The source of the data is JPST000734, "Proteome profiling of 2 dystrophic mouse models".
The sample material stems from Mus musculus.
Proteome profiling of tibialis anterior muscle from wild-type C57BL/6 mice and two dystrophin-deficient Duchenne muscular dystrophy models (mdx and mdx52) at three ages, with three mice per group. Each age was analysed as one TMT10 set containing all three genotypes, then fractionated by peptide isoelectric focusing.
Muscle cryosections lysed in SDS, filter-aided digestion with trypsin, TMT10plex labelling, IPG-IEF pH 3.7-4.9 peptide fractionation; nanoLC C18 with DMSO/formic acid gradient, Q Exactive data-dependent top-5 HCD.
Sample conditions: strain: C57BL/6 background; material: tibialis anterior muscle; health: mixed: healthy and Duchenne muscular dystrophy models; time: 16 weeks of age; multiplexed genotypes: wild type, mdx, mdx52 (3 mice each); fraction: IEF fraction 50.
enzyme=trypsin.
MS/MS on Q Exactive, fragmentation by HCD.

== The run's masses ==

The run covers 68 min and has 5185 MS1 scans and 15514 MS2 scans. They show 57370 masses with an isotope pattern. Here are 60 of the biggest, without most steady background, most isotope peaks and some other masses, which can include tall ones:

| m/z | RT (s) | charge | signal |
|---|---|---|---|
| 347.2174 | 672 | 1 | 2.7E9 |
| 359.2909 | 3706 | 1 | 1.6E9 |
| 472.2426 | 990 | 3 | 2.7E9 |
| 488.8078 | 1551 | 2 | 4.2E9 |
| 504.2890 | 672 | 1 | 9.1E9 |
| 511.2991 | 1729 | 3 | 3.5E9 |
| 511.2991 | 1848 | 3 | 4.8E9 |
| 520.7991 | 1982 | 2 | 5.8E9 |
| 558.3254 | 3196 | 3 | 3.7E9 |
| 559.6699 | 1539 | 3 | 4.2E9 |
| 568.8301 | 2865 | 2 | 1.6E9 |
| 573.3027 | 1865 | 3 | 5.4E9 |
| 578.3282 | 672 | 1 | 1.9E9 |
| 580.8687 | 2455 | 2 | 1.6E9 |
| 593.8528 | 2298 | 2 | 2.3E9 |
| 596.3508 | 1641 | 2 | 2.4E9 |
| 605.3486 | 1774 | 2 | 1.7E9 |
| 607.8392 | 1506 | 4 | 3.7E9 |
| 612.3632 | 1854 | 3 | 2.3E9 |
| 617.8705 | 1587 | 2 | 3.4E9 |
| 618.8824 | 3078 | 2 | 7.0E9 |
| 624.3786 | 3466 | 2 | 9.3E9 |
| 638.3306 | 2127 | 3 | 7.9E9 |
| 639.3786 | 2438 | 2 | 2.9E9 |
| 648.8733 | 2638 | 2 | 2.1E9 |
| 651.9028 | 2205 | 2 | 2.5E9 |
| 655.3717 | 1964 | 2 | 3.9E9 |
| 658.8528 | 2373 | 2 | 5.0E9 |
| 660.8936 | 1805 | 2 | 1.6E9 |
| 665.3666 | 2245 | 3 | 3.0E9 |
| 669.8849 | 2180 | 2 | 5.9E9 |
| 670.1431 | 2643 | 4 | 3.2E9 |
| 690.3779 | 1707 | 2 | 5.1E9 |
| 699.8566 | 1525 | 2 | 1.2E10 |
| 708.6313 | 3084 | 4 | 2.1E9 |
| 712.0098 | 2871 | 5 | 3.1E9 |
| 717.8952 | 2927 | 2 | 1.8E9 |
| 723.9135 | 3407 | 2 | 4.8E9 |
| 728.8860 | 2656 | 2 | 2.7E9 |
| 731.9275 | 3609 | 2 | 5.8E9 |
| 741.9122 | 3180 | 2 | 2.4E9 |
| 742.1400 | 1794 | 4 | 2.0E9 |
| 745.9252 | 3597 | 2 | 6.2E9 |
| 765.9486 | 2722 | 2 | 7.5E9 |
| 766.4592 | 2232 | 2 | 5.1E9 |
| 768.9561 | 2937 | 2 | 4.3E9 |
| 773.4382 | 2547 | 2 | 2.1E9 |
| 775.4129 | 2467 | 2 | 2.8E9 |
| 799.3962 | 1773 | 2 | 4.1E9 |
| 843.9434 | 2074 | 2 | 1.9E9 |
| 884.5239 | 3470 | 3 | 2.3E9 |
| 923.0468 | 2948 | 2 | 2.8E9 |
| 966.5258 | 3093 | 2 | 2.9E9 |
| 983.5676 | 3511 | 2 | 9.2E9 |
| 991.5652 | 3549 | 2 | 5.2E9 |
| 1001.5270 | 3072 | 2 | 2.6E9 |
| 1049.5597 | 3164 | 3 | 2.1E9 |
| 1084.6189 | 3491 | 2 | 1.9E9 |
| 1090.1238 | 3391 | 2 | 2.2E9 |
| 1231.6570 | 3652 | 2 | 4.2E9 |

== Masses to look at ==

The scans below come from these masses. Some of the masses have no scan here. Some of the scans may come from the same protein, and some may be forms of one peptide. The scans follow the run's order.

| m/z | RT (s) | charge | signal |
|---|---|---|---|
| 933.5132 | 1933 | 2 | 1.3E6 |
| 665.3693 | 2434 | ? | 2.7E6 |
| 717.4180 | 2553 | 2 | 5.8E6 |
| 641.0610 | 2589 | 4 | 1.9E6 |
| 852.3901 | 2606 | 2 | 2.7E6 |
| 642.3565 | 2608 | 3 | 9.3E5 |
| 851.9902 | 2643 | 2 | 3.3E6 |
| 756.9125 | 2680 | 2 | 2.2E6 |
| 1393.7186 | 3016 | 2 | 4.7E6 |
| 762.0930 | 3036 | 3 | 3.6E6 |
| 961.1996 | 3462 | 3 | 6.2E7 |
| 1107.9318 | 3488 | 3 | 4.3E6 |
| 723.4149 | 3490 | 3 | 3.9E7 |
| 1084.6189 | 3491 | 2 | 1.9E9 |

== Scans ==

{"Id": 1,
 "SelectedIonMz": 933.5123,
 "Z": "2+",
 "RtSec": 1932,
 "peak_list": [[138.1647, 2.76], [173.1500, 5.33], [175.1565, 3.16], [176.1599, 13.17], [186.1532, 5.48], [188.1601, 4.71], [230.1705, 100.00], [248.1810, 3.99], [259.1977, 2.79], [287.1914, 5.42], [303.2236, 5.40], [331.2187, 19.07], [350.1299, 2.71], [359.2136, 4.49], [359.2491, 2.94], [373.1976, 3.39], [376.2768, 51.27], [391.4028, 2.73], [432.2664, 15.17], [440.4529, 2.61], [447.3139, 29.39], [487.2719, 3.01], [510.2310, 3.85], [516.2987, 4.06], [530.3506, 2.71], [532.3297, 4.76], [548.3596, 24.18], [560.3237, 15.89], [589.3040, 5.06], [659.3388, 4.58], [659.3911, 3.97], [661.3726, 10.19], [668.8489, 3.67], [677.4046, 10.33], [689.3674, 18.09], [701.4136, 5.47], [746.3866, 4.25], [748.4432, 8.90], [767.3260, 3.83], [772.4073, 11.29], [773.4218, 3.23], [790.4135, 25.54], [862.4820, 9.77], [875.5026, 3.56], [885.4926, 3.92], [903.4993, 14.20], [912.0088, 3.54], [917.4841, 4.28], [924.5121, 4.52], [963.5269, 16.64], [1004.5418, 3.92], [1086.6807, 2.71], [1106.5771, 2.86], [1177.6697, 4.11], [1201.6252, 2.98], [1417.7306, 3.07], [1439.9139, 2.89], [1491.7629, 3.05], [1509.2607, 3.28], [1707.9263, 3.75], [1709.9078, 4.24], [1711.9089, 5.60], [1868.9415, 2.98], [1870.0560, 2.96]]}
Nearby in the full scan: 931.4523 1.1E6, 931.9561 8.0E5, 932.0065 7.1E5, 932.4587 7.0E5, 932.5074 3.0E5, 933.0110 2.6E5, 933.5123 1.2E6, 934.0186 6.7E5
Rank 1: (+229.16)-TTQETITNAETAK(+229.16) - 0.99
From: Glucose-6-phosphate isomerase (Gpi, P06745)
Explained peaks: 230.1705 tag ion; 376.2768 y1; 447.3139 y2; 790.4135 b5; 548.3596 y3; 331.2187 b1; 689.3674 b4; 963.5269 y7; 560.3237 b3; 432.2664 b2; 903.4993 b6; 772.4073 b5-H2O; 677.4046 y4; 661.3726 a4; 862.4820 y6; 748.4432 y5; 303.2236 a1; 532.3297 a3; 924.5121 precursor-H2O²⁺; 1177.6697 y9; 659.3911 y4-H2O; 885.4926 b6-H2O; 1004.5418 b7; 875.5026 a6; 1417.7306 y11-NH3; 359.2491 y1-NH3; 530.3506 y3-H2O

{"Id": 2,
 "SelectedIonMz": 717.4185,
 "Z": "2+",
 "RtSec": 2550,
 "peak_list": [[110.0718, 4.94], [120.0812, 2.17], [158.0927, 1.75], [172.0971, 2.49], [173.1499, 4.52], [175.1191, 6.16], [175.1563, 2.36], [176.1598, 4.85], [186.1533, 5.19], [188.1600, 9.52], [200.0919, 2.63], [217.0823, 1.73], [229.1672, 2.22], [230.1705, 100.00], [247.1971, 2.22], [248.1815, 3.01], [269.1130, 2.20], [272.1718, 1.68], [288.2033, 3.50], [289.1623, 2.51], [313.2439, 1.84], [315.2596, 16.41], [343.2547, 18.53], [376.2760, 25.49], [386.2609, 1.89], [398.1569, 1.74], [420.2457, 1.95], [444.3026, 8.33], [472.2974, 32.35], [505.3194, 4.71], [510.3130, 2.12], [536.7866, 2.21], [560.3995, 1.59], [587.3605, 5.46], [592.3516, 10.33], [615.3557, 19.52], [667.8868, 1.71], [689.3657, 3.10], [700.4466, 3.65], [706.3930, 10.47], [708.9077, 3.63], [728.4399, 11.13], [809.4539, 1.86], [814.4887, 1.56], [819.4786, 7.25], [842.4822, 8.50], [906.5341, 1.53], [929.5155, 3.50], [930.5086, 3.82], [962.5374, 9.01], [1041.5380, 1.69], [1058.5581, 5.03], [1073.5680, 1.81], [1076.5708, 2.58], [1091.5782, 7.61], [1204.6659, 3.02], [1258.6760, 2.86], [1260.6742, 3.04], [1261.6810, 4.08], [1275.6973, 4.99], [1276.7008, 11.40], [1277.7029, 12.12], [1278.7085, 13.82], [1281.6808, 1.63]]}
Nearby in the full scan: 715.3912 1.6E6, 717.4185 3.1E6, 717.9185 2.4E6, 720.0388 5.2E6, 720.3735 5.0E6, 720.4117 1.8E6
Rank 1: (+229.16)-LEE(+14.02)LNSEK(+229.16) - 0.90
From: Glycogen debranching enzyme (Agl, F8VPN4)
Explained peaks: 230.1705 tag ion; 472.2974 b2; 376.2760 y1; 615.3557 b3; 343.2547 b1; 315.2596 a1; 728.4399 b4; 706.3930 y4; 592.3516 y3; 962.5374 y6; 842.4822 b5; 444.3026 a2; 1091.5782 y7; 819.4786 y5; 587.3605 a3; 1058.5581 b7; 505.3194 y2; 700.4466 a4; 708.9077 precursor-NH3²⁺; 929.5155 b6; 689.3657 y4-NH3; 1073.5680 y7-H2O; 217.0823 internal SE; 1041.5380 b7-NH3; 814.4887 a5

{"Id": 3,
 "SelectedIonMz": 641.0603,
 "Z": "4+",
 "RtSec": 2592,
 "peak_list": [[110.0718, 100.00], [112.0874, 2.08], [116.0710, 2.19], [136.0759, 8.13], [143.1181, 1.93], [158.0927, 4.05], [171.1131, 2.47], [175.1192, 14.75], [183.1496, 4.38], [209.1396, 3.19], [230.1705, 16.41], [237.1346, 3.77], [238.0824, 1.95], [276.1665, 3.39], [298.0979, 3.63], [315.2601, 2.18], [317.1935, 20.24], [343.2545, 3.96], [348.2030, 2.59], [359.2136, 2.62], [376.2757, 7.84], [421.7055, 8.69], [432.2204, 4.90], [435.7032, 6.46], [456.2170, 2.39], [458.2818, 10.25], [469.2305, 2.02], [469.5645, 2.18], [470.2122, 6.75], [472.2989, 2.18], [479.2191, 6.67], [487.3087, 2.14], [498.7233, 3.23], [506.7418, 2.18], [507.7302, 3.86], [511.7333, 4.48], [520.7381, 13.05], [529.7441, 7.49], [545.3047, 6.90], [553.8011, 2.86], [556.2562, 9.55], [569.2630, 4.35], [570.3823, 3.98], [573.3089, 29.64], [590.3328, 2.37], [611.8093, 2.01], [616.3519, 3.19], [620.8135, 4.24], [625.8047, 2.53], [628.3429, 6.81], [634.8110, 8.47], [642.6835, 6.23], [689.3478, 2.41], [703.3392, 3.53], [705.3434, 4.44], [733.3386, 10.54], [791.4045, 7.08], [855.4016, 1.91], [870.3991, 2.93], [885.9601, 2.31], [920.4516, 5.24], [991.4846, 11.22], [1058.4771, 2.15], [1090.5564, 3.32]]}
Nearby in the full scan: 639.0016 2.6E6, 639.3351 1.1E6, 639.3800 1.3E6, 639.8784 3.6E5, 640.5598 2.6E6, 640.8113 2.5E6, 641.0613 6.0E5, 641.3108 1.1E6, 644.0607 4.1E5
Rank 1: (+229.16)-LDN(+0.98)C(+57.02)HSTPLHVAEYM(+15.99)LDAAR via the M+2 peak - 0.55
From: Glycogen debranching enzyme (Agl, F8VPN4), if the peptide is right
Explained peaks: 110.0718 Imm-H; 573.3089 b3; 317.1935 y3; 230.1705 tag ion; 175.1192 y1; 520.7381 b7-H2O²⁺; 991.4846 y9-CH4SO; 733.3386 b4; 458.2818 b2; 634.8110 b9²⁺; 136.0759 Imm-Y; 529.7441 b7²⁺; 791.4045 y7-CH4SO; 545.3047 y5; 628.3429 y6-CH4SO; 470.2122 b6-H2O²⁺; 479.2191 b6²⁺; 435.7032 b5²⁺; 920.4516 y8-CH4SO; 432.2204 y4; 705.3434 a4; 569.2630 b8-H2O²⁺; 158.0927 y1-NH3; 343.2545 b1; 237.1346 internal HV; 298.0979 internal C(+57.02)H; 703.3392 b10²⁺; 1090.5564 y10-CH4SO; 209.1396 internal HV-CO; 870.3991 b5; 348.2030 internal PLH; 625.8047 b9-H2O²⁺; 171.1131 internal VA; 315.2601 a1; 469.5645 b10³⁺ M+1; 1058.4771 b7; 112.0874 Imm-R-NH3; 469.2305 b10³⁺; 143.1181 internal VA-CO; 855.4016 y7

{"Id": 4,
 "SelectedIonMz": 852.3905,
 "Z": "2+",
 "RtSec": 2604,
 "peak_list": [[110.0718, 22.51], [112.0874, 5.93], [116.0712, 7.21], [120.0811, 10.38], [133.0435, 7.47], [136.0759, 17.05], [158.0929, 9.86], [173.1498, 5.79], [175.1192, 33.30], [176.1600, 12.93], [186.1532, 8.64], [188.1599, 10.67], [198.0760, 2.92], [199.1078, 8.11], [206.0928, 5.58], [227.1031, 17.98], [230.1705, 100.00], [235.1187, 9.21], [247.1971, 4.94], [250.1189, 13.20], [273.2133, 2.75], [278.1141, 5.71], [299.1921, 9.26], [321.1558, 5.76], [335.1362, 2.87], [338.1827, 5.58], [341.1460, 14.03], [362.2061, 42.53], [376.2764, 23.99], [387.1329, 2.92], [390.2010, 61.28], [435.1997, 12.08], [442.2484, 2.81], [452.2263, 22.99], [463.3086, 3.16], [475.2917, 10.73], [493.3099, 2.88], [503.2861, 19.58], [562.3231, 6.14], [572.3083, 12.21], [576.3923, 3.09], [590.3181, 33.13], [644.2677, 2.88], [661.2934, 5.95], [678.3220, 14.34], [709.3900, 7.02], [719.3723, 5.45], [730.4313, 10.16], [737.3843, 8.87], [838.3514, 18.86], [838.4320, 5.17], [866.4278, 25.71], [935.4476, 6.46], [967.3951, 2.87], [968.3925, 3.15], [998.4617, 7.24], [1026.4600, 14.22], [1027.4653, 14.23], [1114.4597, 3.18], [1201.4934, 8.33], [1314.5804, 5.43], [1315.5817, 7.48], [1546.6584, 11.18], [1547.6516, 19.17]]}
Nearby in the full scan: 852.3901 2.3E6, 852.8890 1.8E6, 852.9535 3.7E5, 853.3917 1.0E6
Rank 1: (+229.16)-C(+57.02)LSFEC(+57.02)PENYR - 0.99
From: Fibulin-1 (Fbln1, Q08879)
Explained peaks: 230.1705 tag ion; 390.2010 b1; 362.2061 a1; 175.1192 y1; 590.3181 b3; 866.4278 b5; 452.2263 y3; 503.2861 b2; 838.3514 y6; 227.1031 internal PE; 136.0759 Imm-Y; 678.3220 y5; 1027.4653 b6 M+1; 1026.4600 b6; 341.1460 internal PEN; 250.1189 internal NY-CO; 572.3083 b3-H2O; 435.1997 y3-NH3; 475.2917 a2; 120.0811 Imm-F; 158.0929 y1-NH3; 737.3843 b4; 1201.4934 y9; 199.1078 internal PE-CO; 1315.5817 y10 M+1; 133.0435 Imm-C(cam); 998.4617 a6; 709.3900 a4; 562.3231 a3; 661.2934 y5-NH3; 112.0874 Imm-R-NH3; 321.1558 y2-NH3; 278.1141 internal NY; 338.1827 y2; 719.3723 b4-H2O; 1314.5804 y10; 838.4320 a5; 1114.4597 y8; 968.3925 y7 M+1; 387.1329 internal EC(+57.02)P; 967.3951 y7

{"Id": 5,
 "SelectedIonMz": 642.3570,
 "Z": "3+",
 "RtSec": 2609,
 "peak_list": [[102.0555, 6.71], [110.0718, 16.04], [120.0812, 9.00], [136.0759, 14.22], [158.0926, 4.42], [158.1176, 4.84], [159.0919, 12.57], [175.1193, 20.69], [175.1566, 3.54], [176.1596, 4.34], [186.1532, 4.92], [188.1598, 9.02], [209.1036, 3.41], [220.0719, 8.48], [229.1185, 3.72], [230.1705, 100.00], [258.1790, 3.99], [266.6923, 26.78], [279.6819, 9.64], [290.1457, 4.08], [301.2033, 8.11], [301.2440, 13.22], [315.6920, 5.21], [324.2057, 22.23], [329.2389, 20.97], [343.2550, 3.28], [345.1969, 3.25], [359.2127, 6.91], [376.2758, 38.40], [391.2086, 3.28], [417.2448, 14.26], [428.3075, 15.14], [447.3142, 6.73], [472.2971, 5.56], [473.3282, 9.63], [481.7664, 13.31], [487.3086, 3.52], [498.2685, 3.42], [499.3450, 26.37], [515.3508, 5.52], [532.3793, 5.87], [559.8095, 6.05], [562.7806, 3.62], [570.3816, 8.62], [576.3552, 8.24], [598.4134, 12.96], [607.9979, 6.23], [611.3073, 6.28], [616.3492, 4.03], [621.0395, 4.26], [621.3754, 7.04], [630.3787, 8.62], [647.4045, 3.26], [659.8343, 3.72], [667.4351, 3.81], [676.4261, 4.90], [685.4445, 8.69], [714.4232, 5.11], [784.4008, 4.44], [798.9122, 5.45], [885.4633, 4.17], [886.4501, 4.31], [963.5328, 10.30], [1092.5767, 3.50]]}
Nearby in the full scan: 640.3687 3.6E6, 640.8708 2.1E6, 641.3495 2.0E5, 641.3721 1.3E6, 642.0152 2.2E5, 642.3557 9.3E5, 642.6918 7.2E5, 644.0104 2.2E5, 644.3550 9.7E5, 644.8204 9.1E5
Rank 1: (+229.16)-VVAVSYDEWN(+0.98)RK(+229.16) - 0.99
From: Glycogen debranching enzyme (Agl, F8VPN4)
Explained peaks: 230.1705 tag ion; 376.2758 y1; 266.6923 y2²⁺; 499.3450 b3; 324.2057 y3²⁺; 329.2389 b1; 428.3075 b2; 417.2448 y4²⁺; 136.0759 Imm-Y; 481.7664 y5²⁺; 301.2440 a1; 598.4134 b4; 159.0919 Imm-W; 963.5328 b7; 685.4445 b5; 630.3787 y3-NH3; 102.0555 Imm-E; 532.3793 y2; 515.3508 y2-NH3; 798.9122 y11²⁺; 315.6920 y3-NH3²⁺; 258.1790 y2-NH3²⁺; 667.4351 b5-H2O; 1092.5767 b8; 647.4045 y3

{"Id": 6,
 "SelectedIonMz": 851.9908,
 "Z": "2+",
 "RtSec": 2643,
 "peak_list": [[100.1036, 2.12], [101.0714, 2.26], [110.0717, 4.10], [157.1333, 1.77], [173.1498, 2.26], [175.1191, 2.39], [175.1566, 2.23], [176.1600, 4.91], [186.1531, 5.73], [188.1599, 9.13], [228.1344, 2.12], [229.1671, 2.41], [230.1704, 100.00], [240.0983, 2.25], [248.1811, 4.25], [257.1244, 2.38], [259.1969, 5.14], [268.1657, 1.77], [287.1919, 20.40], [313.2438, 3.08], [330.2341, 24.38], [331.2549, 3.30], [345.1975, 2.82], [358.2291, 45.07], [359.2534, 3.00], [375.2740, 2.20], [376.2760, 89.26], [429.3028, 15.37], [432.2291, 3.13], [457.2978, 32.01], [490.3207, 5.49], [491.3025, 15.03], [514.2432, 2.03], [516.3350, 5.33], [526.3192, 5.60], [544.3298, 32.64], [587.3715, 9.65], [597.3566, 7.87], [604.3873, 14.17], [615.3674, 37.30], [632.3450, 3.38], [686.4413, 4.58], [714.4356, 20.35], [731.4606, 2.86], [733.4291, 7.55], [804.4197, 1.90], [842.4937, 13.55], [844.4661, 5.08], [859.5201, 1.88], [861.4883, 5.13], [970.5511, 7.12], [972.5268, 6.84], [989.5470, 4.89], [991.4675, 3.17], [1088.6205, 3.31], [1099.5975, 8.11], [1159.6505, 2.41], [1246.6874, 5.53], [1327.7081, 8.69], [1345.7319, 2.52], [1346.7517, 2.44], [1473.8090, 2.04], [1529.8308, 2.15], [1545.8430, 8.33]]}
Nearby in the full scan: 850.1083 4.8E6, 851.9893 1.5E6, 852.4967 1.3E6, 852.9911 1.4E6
Rank 1: (+229.16)-GAVSAVQQELDK(+229.16) - 0.99
From: Methionine aminopeptidase 2 (Metap2, O08663)
Explained peaks: 230.1704 tag ion; 376.2760 y1; 358.2291 b2; 615.3674 b5; 544.3298 b4; 457.2978 b3; 330.2341 a2; 287.1919 b1; 714.4356 b6; 429.3028 a3; 491.3025 y2; 604.3873 y3; 842.4937 b7; 587.3715 a5; 1327.7081 b11; 1099.5975 b9; 597.3566 b5-H2O; 733.4291 y4; 970.5511 b8; 972.5268 y6-NH3; 526.3192 b4-H2O; 1246.6874 y9; 516.3350 a4; 259.1969 a1; 861.4883 y5; 844.4661 y5-NH3; 989.5470 y6; 686.4413 a6; 1088.6205 y7; 359.2534 y1-NH3; 1159.6505 y8; 257.1244 internal QQ; 101.0714 Imm-Q; 228.1344 internal VQ

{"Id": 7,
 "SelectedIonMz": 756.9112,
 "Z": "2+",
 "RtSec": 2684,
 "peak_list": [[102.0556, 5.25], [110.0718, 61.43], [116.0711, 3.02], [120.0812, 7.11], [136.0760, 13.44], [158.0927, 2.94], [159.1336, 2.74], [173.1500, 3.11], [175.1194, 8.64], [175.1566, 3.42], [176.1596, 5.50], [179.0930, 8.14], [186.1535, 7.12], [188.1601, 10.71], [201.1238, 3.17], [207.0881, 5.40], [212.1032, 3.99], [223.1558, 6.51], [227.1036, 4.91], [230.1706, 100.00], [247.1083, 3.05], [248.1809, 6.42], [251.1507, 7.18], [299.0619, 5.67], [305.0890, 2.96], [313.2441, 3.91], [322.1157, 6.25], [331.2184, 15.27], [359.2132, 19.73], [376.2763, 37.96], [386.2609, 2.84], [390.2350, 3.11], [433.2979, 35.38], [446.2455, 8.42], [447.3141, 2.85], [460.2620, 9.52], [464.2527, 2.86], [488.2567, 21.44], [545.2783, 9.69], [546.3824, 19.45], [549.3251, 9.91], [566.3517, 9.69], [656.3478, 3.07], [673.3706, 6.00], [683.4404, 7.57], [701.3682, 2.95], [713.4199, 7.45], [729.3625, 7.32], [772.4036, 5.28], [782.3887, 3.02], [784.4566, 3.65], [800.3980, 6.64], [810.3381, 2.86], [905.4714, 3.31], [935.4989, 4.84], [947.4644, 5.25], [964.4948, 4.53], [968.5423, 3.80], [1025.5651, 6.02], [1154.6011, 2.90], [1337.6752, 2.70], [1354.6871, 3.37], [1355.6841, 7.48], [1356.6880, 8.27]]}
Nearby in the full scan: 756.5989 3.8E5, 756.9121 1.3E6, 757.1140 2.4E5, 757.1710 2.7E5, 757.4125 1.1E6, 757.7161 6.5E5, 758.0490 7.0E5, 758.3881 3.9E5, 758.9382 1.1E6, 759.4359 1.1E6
Rank 1: (+229.16)-EEGPSAFW(+3.99)K(+229.16) - 0.90
From: Electrogenic aspartate/glutamate antiporter SLC25A12, mitochondrial (Slc25a12, Q8BH59)
Explained peaks: 230.1706 tag ion; 376.2763 y1; 488.2567 b2; 359.2132 b1; 331.2184 a1; 549.3251 y2-NH3; 566.3517 y2; 545.2783 b3; 460.2620 a2; 713.4199 y3; 729.3625 b5; 120.0812 Imm-F; 800.3980 b6; 1025.5651 y7; 772.4036 a6; 102.0556 Imm-E; 947.4644 b7; 968.5423 y6; 784.4566 y4; 782.3887 b6-H2O; 701.3682 a5; 1154.6011 y8

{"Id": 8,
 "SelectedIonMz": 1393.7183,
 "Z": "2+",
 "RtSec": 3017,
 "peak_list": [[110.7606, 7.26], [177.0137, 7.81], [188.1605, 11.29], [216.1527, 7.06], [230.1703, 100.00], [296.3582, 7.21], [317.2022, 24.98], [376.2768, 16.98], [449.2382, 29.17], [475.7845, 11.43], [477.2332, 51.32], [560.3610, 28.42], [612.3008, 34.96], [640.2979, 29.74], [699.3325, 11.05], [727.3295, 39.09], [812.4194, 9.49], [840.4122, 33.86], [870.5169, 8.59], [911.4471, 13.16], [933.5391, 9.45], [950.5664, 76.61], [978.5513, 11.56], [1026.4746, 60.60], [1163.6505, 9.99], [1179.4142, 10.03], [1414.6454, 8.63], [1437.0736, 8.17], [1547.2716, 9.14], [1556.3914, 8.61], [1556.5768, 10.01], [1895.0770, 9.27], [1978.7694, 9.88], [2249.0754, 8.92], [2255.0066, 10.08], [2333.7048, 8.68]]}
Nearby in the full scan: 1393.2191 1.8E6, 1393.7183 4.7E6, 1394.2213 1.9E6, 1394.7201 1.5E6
Rank 1: (+229.16)-SC(+57.02)YSLADQLELNPDFSRPSK(+229.16) via the M+1 peak - 0.99
From: Glycogen debranching enzyme (Agl, F8VPN4)
Explained peaks: 230.1703 tag ion; 950.5664 y6; 1026.4746 b7; 477.2332 b2; 727.3295 b4; 612.3008 a3; 840.4122 b5; 640.2979 b3; 449.2382 a2; 560.3610 y3; 317.2022 b1; 376.2768 y1; 911.4471 b6; 699.3325 a4; 812.4194 a5; 933.5391 y6-NH3

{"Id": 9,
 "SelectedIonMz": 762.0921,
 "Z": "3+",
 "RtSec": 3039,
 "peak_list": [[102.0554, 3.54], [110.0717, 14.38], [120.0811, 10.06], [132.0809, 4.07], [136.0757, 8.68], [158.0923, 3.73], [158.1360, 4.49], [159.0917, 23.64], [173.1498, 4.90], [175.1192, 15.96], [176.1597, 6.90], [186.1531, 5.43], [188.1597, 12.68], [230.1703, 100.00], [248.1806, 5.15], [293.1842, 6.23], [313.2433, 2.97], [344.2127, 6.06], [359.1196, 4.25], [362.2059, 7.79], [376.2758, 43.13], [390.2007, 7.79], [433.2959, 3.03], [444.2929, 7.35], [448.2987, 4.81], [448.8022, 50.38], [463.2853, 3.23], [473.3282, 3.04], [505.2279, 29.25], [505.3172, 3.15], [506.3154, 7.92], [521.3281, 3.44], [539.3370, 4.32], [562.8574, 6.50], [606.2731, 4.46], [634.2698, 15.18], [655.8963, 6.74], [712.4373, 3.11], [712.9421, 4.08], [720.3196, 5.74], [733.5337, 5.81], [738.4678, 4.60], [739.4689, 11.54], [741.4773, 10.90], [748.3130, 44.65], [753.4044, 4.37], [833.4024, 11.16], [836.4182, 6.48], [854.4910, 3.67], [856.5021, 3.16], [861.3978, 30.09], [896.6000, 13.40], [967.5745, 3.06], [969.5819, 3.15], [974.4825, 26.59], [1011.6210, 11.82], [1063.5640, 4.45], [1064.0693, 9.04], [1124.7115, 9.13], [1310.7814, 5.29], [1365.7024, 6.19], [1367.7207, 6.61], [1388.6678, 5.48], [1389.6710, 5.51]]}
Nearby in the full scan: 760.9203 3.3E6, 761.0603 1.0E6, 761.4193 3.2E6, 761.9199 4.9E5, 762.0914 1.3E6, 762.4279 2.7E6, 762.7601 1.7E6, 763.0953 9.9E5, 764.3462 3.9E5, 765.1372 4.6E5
Rank 1: (+229.16)-NQ(+0.98)C(+57.02)K(+100.02)EGLDIYK(+229.16)K(+229.16) - 0.45; (+229.16)-NQC(+57.02)K(+100.02)EGLDIYK(+229.16)K(+229.16) via the M+1 peak - 0.35; (+229.16)-N(+0.98)QC(+57.02)K(+100.02)EGLDIYK(+229.16)K(+229.16) - 0.05; (+229.16)-NQC(+57.02)K(+100.02)EGLIDYK(+229.16)K(+229.16) via the M+1 peak - 0.05
From: Phosphatidylinositol-binding clathrin assembly protein (Picalm, Q7M6Y3)
Explained peaks (best match): 230.1703 tag ion; 448.8022 y3²⁺; 376.2758 y1; 861.3978 b4; 896.6000 y3; 833.4024 a4; 1124.7115 y5; 136.0757 Imm-Y; 562.8574 y5²⁺; 344.2127 b1; 733.5337 y2; 1389.6710 b9 M+1; 1388.6678 b9; 712.9421 y8²⁺ M+1; 102.0554 Imm-E; 712.4373 y8²⁺

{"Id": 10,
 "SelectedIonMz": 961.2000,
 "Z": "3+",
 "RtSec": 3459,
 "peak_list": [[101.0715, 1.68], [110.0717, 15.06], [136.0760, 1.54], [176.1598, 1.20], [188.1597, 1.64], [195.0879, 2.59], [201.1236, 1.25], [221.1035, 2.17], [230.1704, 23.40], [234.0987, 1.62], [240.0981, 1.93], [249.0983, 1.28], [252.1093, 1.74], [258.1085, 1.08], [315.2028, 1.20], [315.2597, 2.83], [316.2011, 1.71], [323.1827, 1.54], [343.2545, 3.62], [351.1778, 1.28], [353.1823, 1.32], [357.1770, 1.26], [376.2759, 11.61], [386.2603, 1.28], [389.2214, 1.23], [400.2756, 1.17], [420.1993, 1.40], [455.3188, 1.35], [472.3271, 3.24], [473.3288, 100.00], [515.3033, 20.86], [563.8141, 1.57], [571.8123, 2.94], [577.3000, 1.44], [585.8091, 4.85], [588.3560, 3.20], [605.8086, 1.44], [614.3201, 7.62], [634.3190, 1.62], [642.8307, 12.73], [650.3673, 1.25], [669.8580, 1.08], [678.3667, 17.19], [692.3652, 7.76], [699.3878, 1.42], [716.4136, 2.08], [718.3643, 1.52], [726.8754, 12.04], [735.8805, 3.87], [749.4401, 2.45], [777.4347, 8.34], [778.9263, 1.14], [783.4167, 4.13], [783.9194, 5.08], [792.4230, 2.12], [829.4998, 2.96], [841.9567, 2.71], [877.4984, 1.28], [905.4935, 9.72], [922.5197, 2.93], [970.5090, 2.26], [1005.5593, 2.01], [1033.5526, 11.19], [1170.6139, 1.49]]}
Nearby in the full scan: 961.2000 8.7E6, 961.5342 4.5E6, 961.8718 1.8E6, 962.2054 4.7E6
Rank 1: (+229.16)-IGDYVQQHGGVSLVEQLLQDPK(+229.16) - 0.99
From: Histidine--tRNA ligase, cytoplasmic (Hars1, Q61035)
Explained peaks: 473.3288 y2; 230.1704 tag ion; 515.3033 b3; 678.3667 b4; 110.0717 Imm-H; 642.8307 b10²⁺; 726.8754 b12-H2O²⁺; 376.2759 y1; 1033.5526 b7; 905.4935 b6; 777.4347 b5; 692.3652 b11²⁺; 614.3201 b9²⁺; 783.9194 b13-H2O²⁺ M+1; 585.8091 b8²⁺; 783.4167 b13-H2O²⁺; 735.8805 b12²⁺; 343.2545 b1; 588.3560 y3; 829.4998 y5; 315.2597 a1; 841.9567 b14²⁺; 195.0879 internal HG; 749.4401 a5; 970.5090 b16²⁺; 792.4230 b13²⁺; 716.4136 y4; 1005.5593 a7; 240.0981 internal EQ-H2O; 252.1093 internal HGG; 101.0715 Imm-Q; 634.3190 b10-NH3²⁺; 136.0760 Imm-Y; 1170.6139 b8; 577.3000 b8-NH3²⁺; 605.8086 b9-NH3²⁺; 699.3878 y4-NH3; 455.3188 y2-H2O; 351.1778 internal HGGV; 877.4984 a6; 357.1770 internal VEQ; 650.3673 a4; 201.1236 internal SL; 400.2756 b2; 258.1085 internal EQ

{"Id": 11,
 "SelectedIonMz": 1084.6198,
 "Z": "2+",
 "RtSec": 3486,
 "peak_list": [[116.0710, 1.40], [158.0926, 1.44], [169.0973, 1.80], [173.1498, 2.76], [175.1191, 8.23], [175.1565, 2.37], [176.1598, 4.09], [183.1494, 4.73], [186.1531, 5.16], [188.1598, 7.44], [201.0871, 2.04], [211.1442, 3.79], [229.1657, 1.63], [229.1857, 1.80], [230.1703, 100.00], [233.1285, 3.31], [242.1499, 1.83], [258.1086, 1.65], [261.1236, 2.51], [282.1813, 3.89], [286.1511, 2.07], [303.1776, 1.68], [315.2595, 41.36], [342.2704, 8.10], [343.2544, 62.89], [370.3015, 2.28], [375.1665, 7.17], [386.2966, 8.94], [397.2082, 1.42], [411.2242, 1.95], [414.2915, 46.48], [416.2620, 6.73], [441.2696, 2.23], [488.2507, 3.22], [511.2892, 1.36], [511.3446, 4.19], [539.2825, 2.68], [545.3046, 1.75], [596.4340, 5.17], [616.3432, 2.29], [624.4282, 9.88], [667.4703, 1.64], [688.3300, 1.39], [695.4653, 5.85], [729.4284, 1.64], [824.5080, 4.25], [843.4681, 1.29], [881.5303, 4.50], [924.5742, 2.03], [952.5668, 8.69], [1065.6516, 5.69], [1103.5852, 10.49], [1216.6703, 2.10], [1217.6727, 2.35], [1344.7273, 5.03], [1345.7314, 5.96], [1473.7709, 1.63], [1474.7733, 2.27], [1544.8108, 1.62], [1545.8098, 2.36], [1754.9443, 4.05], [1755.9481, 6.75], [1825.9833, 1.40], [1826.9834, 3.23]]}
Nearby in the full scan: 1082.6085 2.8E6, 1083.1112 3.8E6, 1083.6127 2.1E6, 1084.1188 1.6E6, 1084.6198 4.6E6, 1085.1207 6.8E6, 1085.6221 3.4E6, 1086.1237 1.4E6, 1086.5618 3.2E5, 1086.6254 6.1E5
Rank 1: (+229.16)-IAPLAEGALPYNLAELQR - 0.99
From: Electrogenic aspartate/glutamate antiporter SLC25A12, mitochondrial (Slc25a12, Q8BH59)
Explained peaks: 230.1703 tag ion; 343.2544 b1; 414.2915 b2; 315.2595 a1; 1103.5852 y9; 624.4282 b4; 386.2966 a2; 952.5668 b8; 175.1191 y1; 375.1665 internal PYN; 1755.9481 y16 M+1; 416.2620 y3; 1345.7314 y12 M+1; 695.4653 b5; 1065.6516 b9; 596.4340 a4; 1344.7273 y12; 183.1494 internal PL-CO; 881.5303 b7; 824.5080 b6; 511.3446 b3; 1754.9443 y16; 282.1813 internal APL; 211.1442 internal PL; 233.1285 internal PY-CO; 488.2507 internal LPYN; 539.2825 internal PLAEGA; 261.1236 internal PY; 1545.8098 y14 M+1; 1217.6727 y10 M+1; 616.3432 y5; 1474.7733 y13 M+1; 1216.6703 y10; 286.1511 y2-NH3; 201.0871 internal AE; 924.5742 a8; 411.2242 internal PLAE; 242.1499 internal LQ; 169.0973 internal AP; 545.3046 y4; 303.1776 y2; 258.1086 internal AEG; 667.4703 a5; 729.4284 y6; 1473.7709 y13; 1544.8108 y14; 158.0926 y1-NH3; 1825.9833 y17; 688.3300 internal PYNLAE; 843.4681 y7

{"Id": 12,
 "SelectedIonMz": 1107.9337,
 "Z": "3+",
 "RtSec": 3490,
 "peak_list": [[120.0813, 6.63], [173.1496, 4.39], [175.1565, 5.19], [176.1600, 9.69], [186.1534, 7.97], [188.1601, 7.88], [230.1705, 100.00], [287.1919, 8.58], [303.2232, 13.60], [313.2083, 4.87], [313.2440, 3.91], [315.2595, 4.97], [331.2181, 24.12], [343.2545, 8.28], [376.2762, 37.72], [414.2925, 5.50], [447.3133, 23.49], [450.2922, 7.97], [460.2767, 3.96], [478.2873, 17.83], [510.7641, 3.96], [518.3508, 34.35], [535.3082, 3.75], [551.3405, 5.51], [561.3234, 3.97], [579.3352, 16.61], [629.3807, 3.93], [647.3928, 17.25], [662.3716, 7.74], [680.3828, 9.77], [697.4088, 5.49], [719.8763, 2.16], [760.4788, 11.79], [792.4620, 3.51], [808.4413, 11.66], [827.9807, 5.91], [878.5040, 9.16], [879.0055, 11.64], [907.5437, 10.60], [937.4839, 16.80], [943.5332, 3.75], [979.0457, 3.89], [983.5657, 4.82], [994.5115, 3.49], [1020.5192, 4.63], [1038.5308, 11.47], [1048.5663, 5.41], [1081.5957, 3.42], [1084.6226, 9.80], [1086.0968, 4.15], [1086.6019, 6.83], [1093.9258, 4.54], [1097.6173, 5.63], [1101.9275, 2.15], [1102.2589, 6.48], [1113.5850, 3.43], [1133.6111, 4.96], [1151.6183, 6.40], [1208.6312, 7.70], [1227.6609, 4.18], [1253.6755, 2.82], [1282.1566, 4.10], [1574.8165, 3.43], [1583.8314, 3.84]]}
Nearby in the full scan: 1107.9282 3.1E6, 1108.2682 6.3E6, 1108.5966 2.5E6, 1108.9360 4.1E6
Relative to scan 1, the neutral mass is about 1455.77 Da heavier. Shared peaks include that scan's b1, y1 and y2.
Rank 1: (+229.16)-TFTTQETITNAETAK(+229.16)EW(+3.99)FLEAAK(+229.16) - 0.90
From: Glucose-6-phosphate isomerase (Gpi, P06745)
Explained peaks: 230.1705 tag ion; 376.2762 y1; 518.3508 y3; 331.2181 b1; 447.3133 y2; 478.2873 b2; 647.3928 y4; 937.4839 b6; 579.3352 b3; 303.2232 a1; 760.4788 y5; 808.4413 b5; 879.0055 y11²⁺ M+1; 1038.5308 b7; 907.5437 y6; 680.3828 b4; 878.5040 y11²⁺; 450.2922 a2; 662.3716 b4-H2O; 1086.6019 y15²⁺ M+1; 120.0813 Imm-F; 1102.2589 precursor-NH3³⁺; 1151.6183 b8; 827.9807 y10²⁺; 1097.6173 y7; 551.3405 a3; 1048.5663 b15²⁺; 1133.6111 b8-H2O; 1020.5192 b7-H2O; 1086.0968 y15²⁺; 561.3234 b3-H2O; 460.2767 b2-H2O; 629.3807 y4-H2O; 792.4620 y9²⁺; 1101.9275 precursor-H2O³⁺

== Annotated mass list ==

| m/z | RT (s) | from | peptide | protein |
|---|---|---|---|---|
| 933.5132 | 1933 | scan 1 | (+229.16)-TTQETITNAETAK(+229.16) | Gpi |
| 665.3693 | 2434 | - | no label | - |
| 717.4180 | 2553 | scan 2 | (+229.16)-LEE(+14.02)LNSEK(+229.16) | Agl |
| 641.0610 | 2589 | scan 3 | (+229.16)-LDN(+0.98)C(+57.02)HSTPLHVAEYM(+15.99)LDAAR via the M+2 peak (uncertain) | Agl, if the peptide is right |
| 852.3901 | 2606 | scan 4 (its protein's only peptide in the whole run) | (+229.16)-C(+57.02)LSFEC(+57.02)PENYR | Fbln1 (rests on one peptide) |
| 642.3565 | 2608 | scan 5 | (+229.16)-VVAVSYDEWN(+0.98)RK(+229.16) | Agl |
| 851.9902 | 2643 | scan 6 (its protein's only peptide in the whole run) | (+229.16)-GAVSAVQQELDK(+229.16) | Metap2 (rests on one peptide) |
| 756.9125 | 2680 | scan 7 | (+229.16)-EEGPSAFW(+3.99)K(+229.16) | Slc25a12 |
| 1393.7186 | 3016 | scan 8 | (+229.16)-SC(+57.02)YSLADQLELNPDFSRPSK(+229.16) via the M+1 peak | Agl |
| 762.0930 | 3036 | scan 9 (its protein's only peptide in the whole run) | (+229.16)-NQ(+0.98)C(+57.02)K(+100.02)EGLDIYK(+229.16)K(+229.16) (uncertain) | Picalm (rests on one peptide) |
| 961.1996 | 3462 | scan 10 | (+229.16)-IGDYVQQHGGVSLVEQLLQDPK(+229.16) | Hars1 |
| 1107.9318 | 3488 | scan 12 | (+229.16)-TFTTQETITNAETAK(+229.16)EW(+3.99)FLEAAK(+229.16) | Gpi |
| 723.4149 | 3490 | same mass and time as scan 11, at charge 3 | (+229.16)-IAPLAEGALPYNLAELQR | Slc25a12 |
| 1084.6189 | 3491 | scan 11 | (+229.16)-IAPLAEGALPYNLAELQR | Slc25a12 |

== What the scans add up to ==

- Scans 1 and 12: 2 peptides of Glucose-6-phosphate isomerase (Gpi, P06745). These scans cover residues 212-234 of its 558 residues.
- Scans 2, 5 and 8: 3 peptides of Glycogen debranching enzyme (Agl, F8VPN4). These scans cover residues 171-190, 378-385 and 1319-1330 of its 1532 residues. Scan 3 may belong here too.
- Scans 7 and 11: 2 peptides of Electrogenic aspartate/glutamate antiporter SLC25A12, mitochondrial (Slc25a12, Q8BH59). These scans cover residues 292-309 and 570-578 of its 677 residues.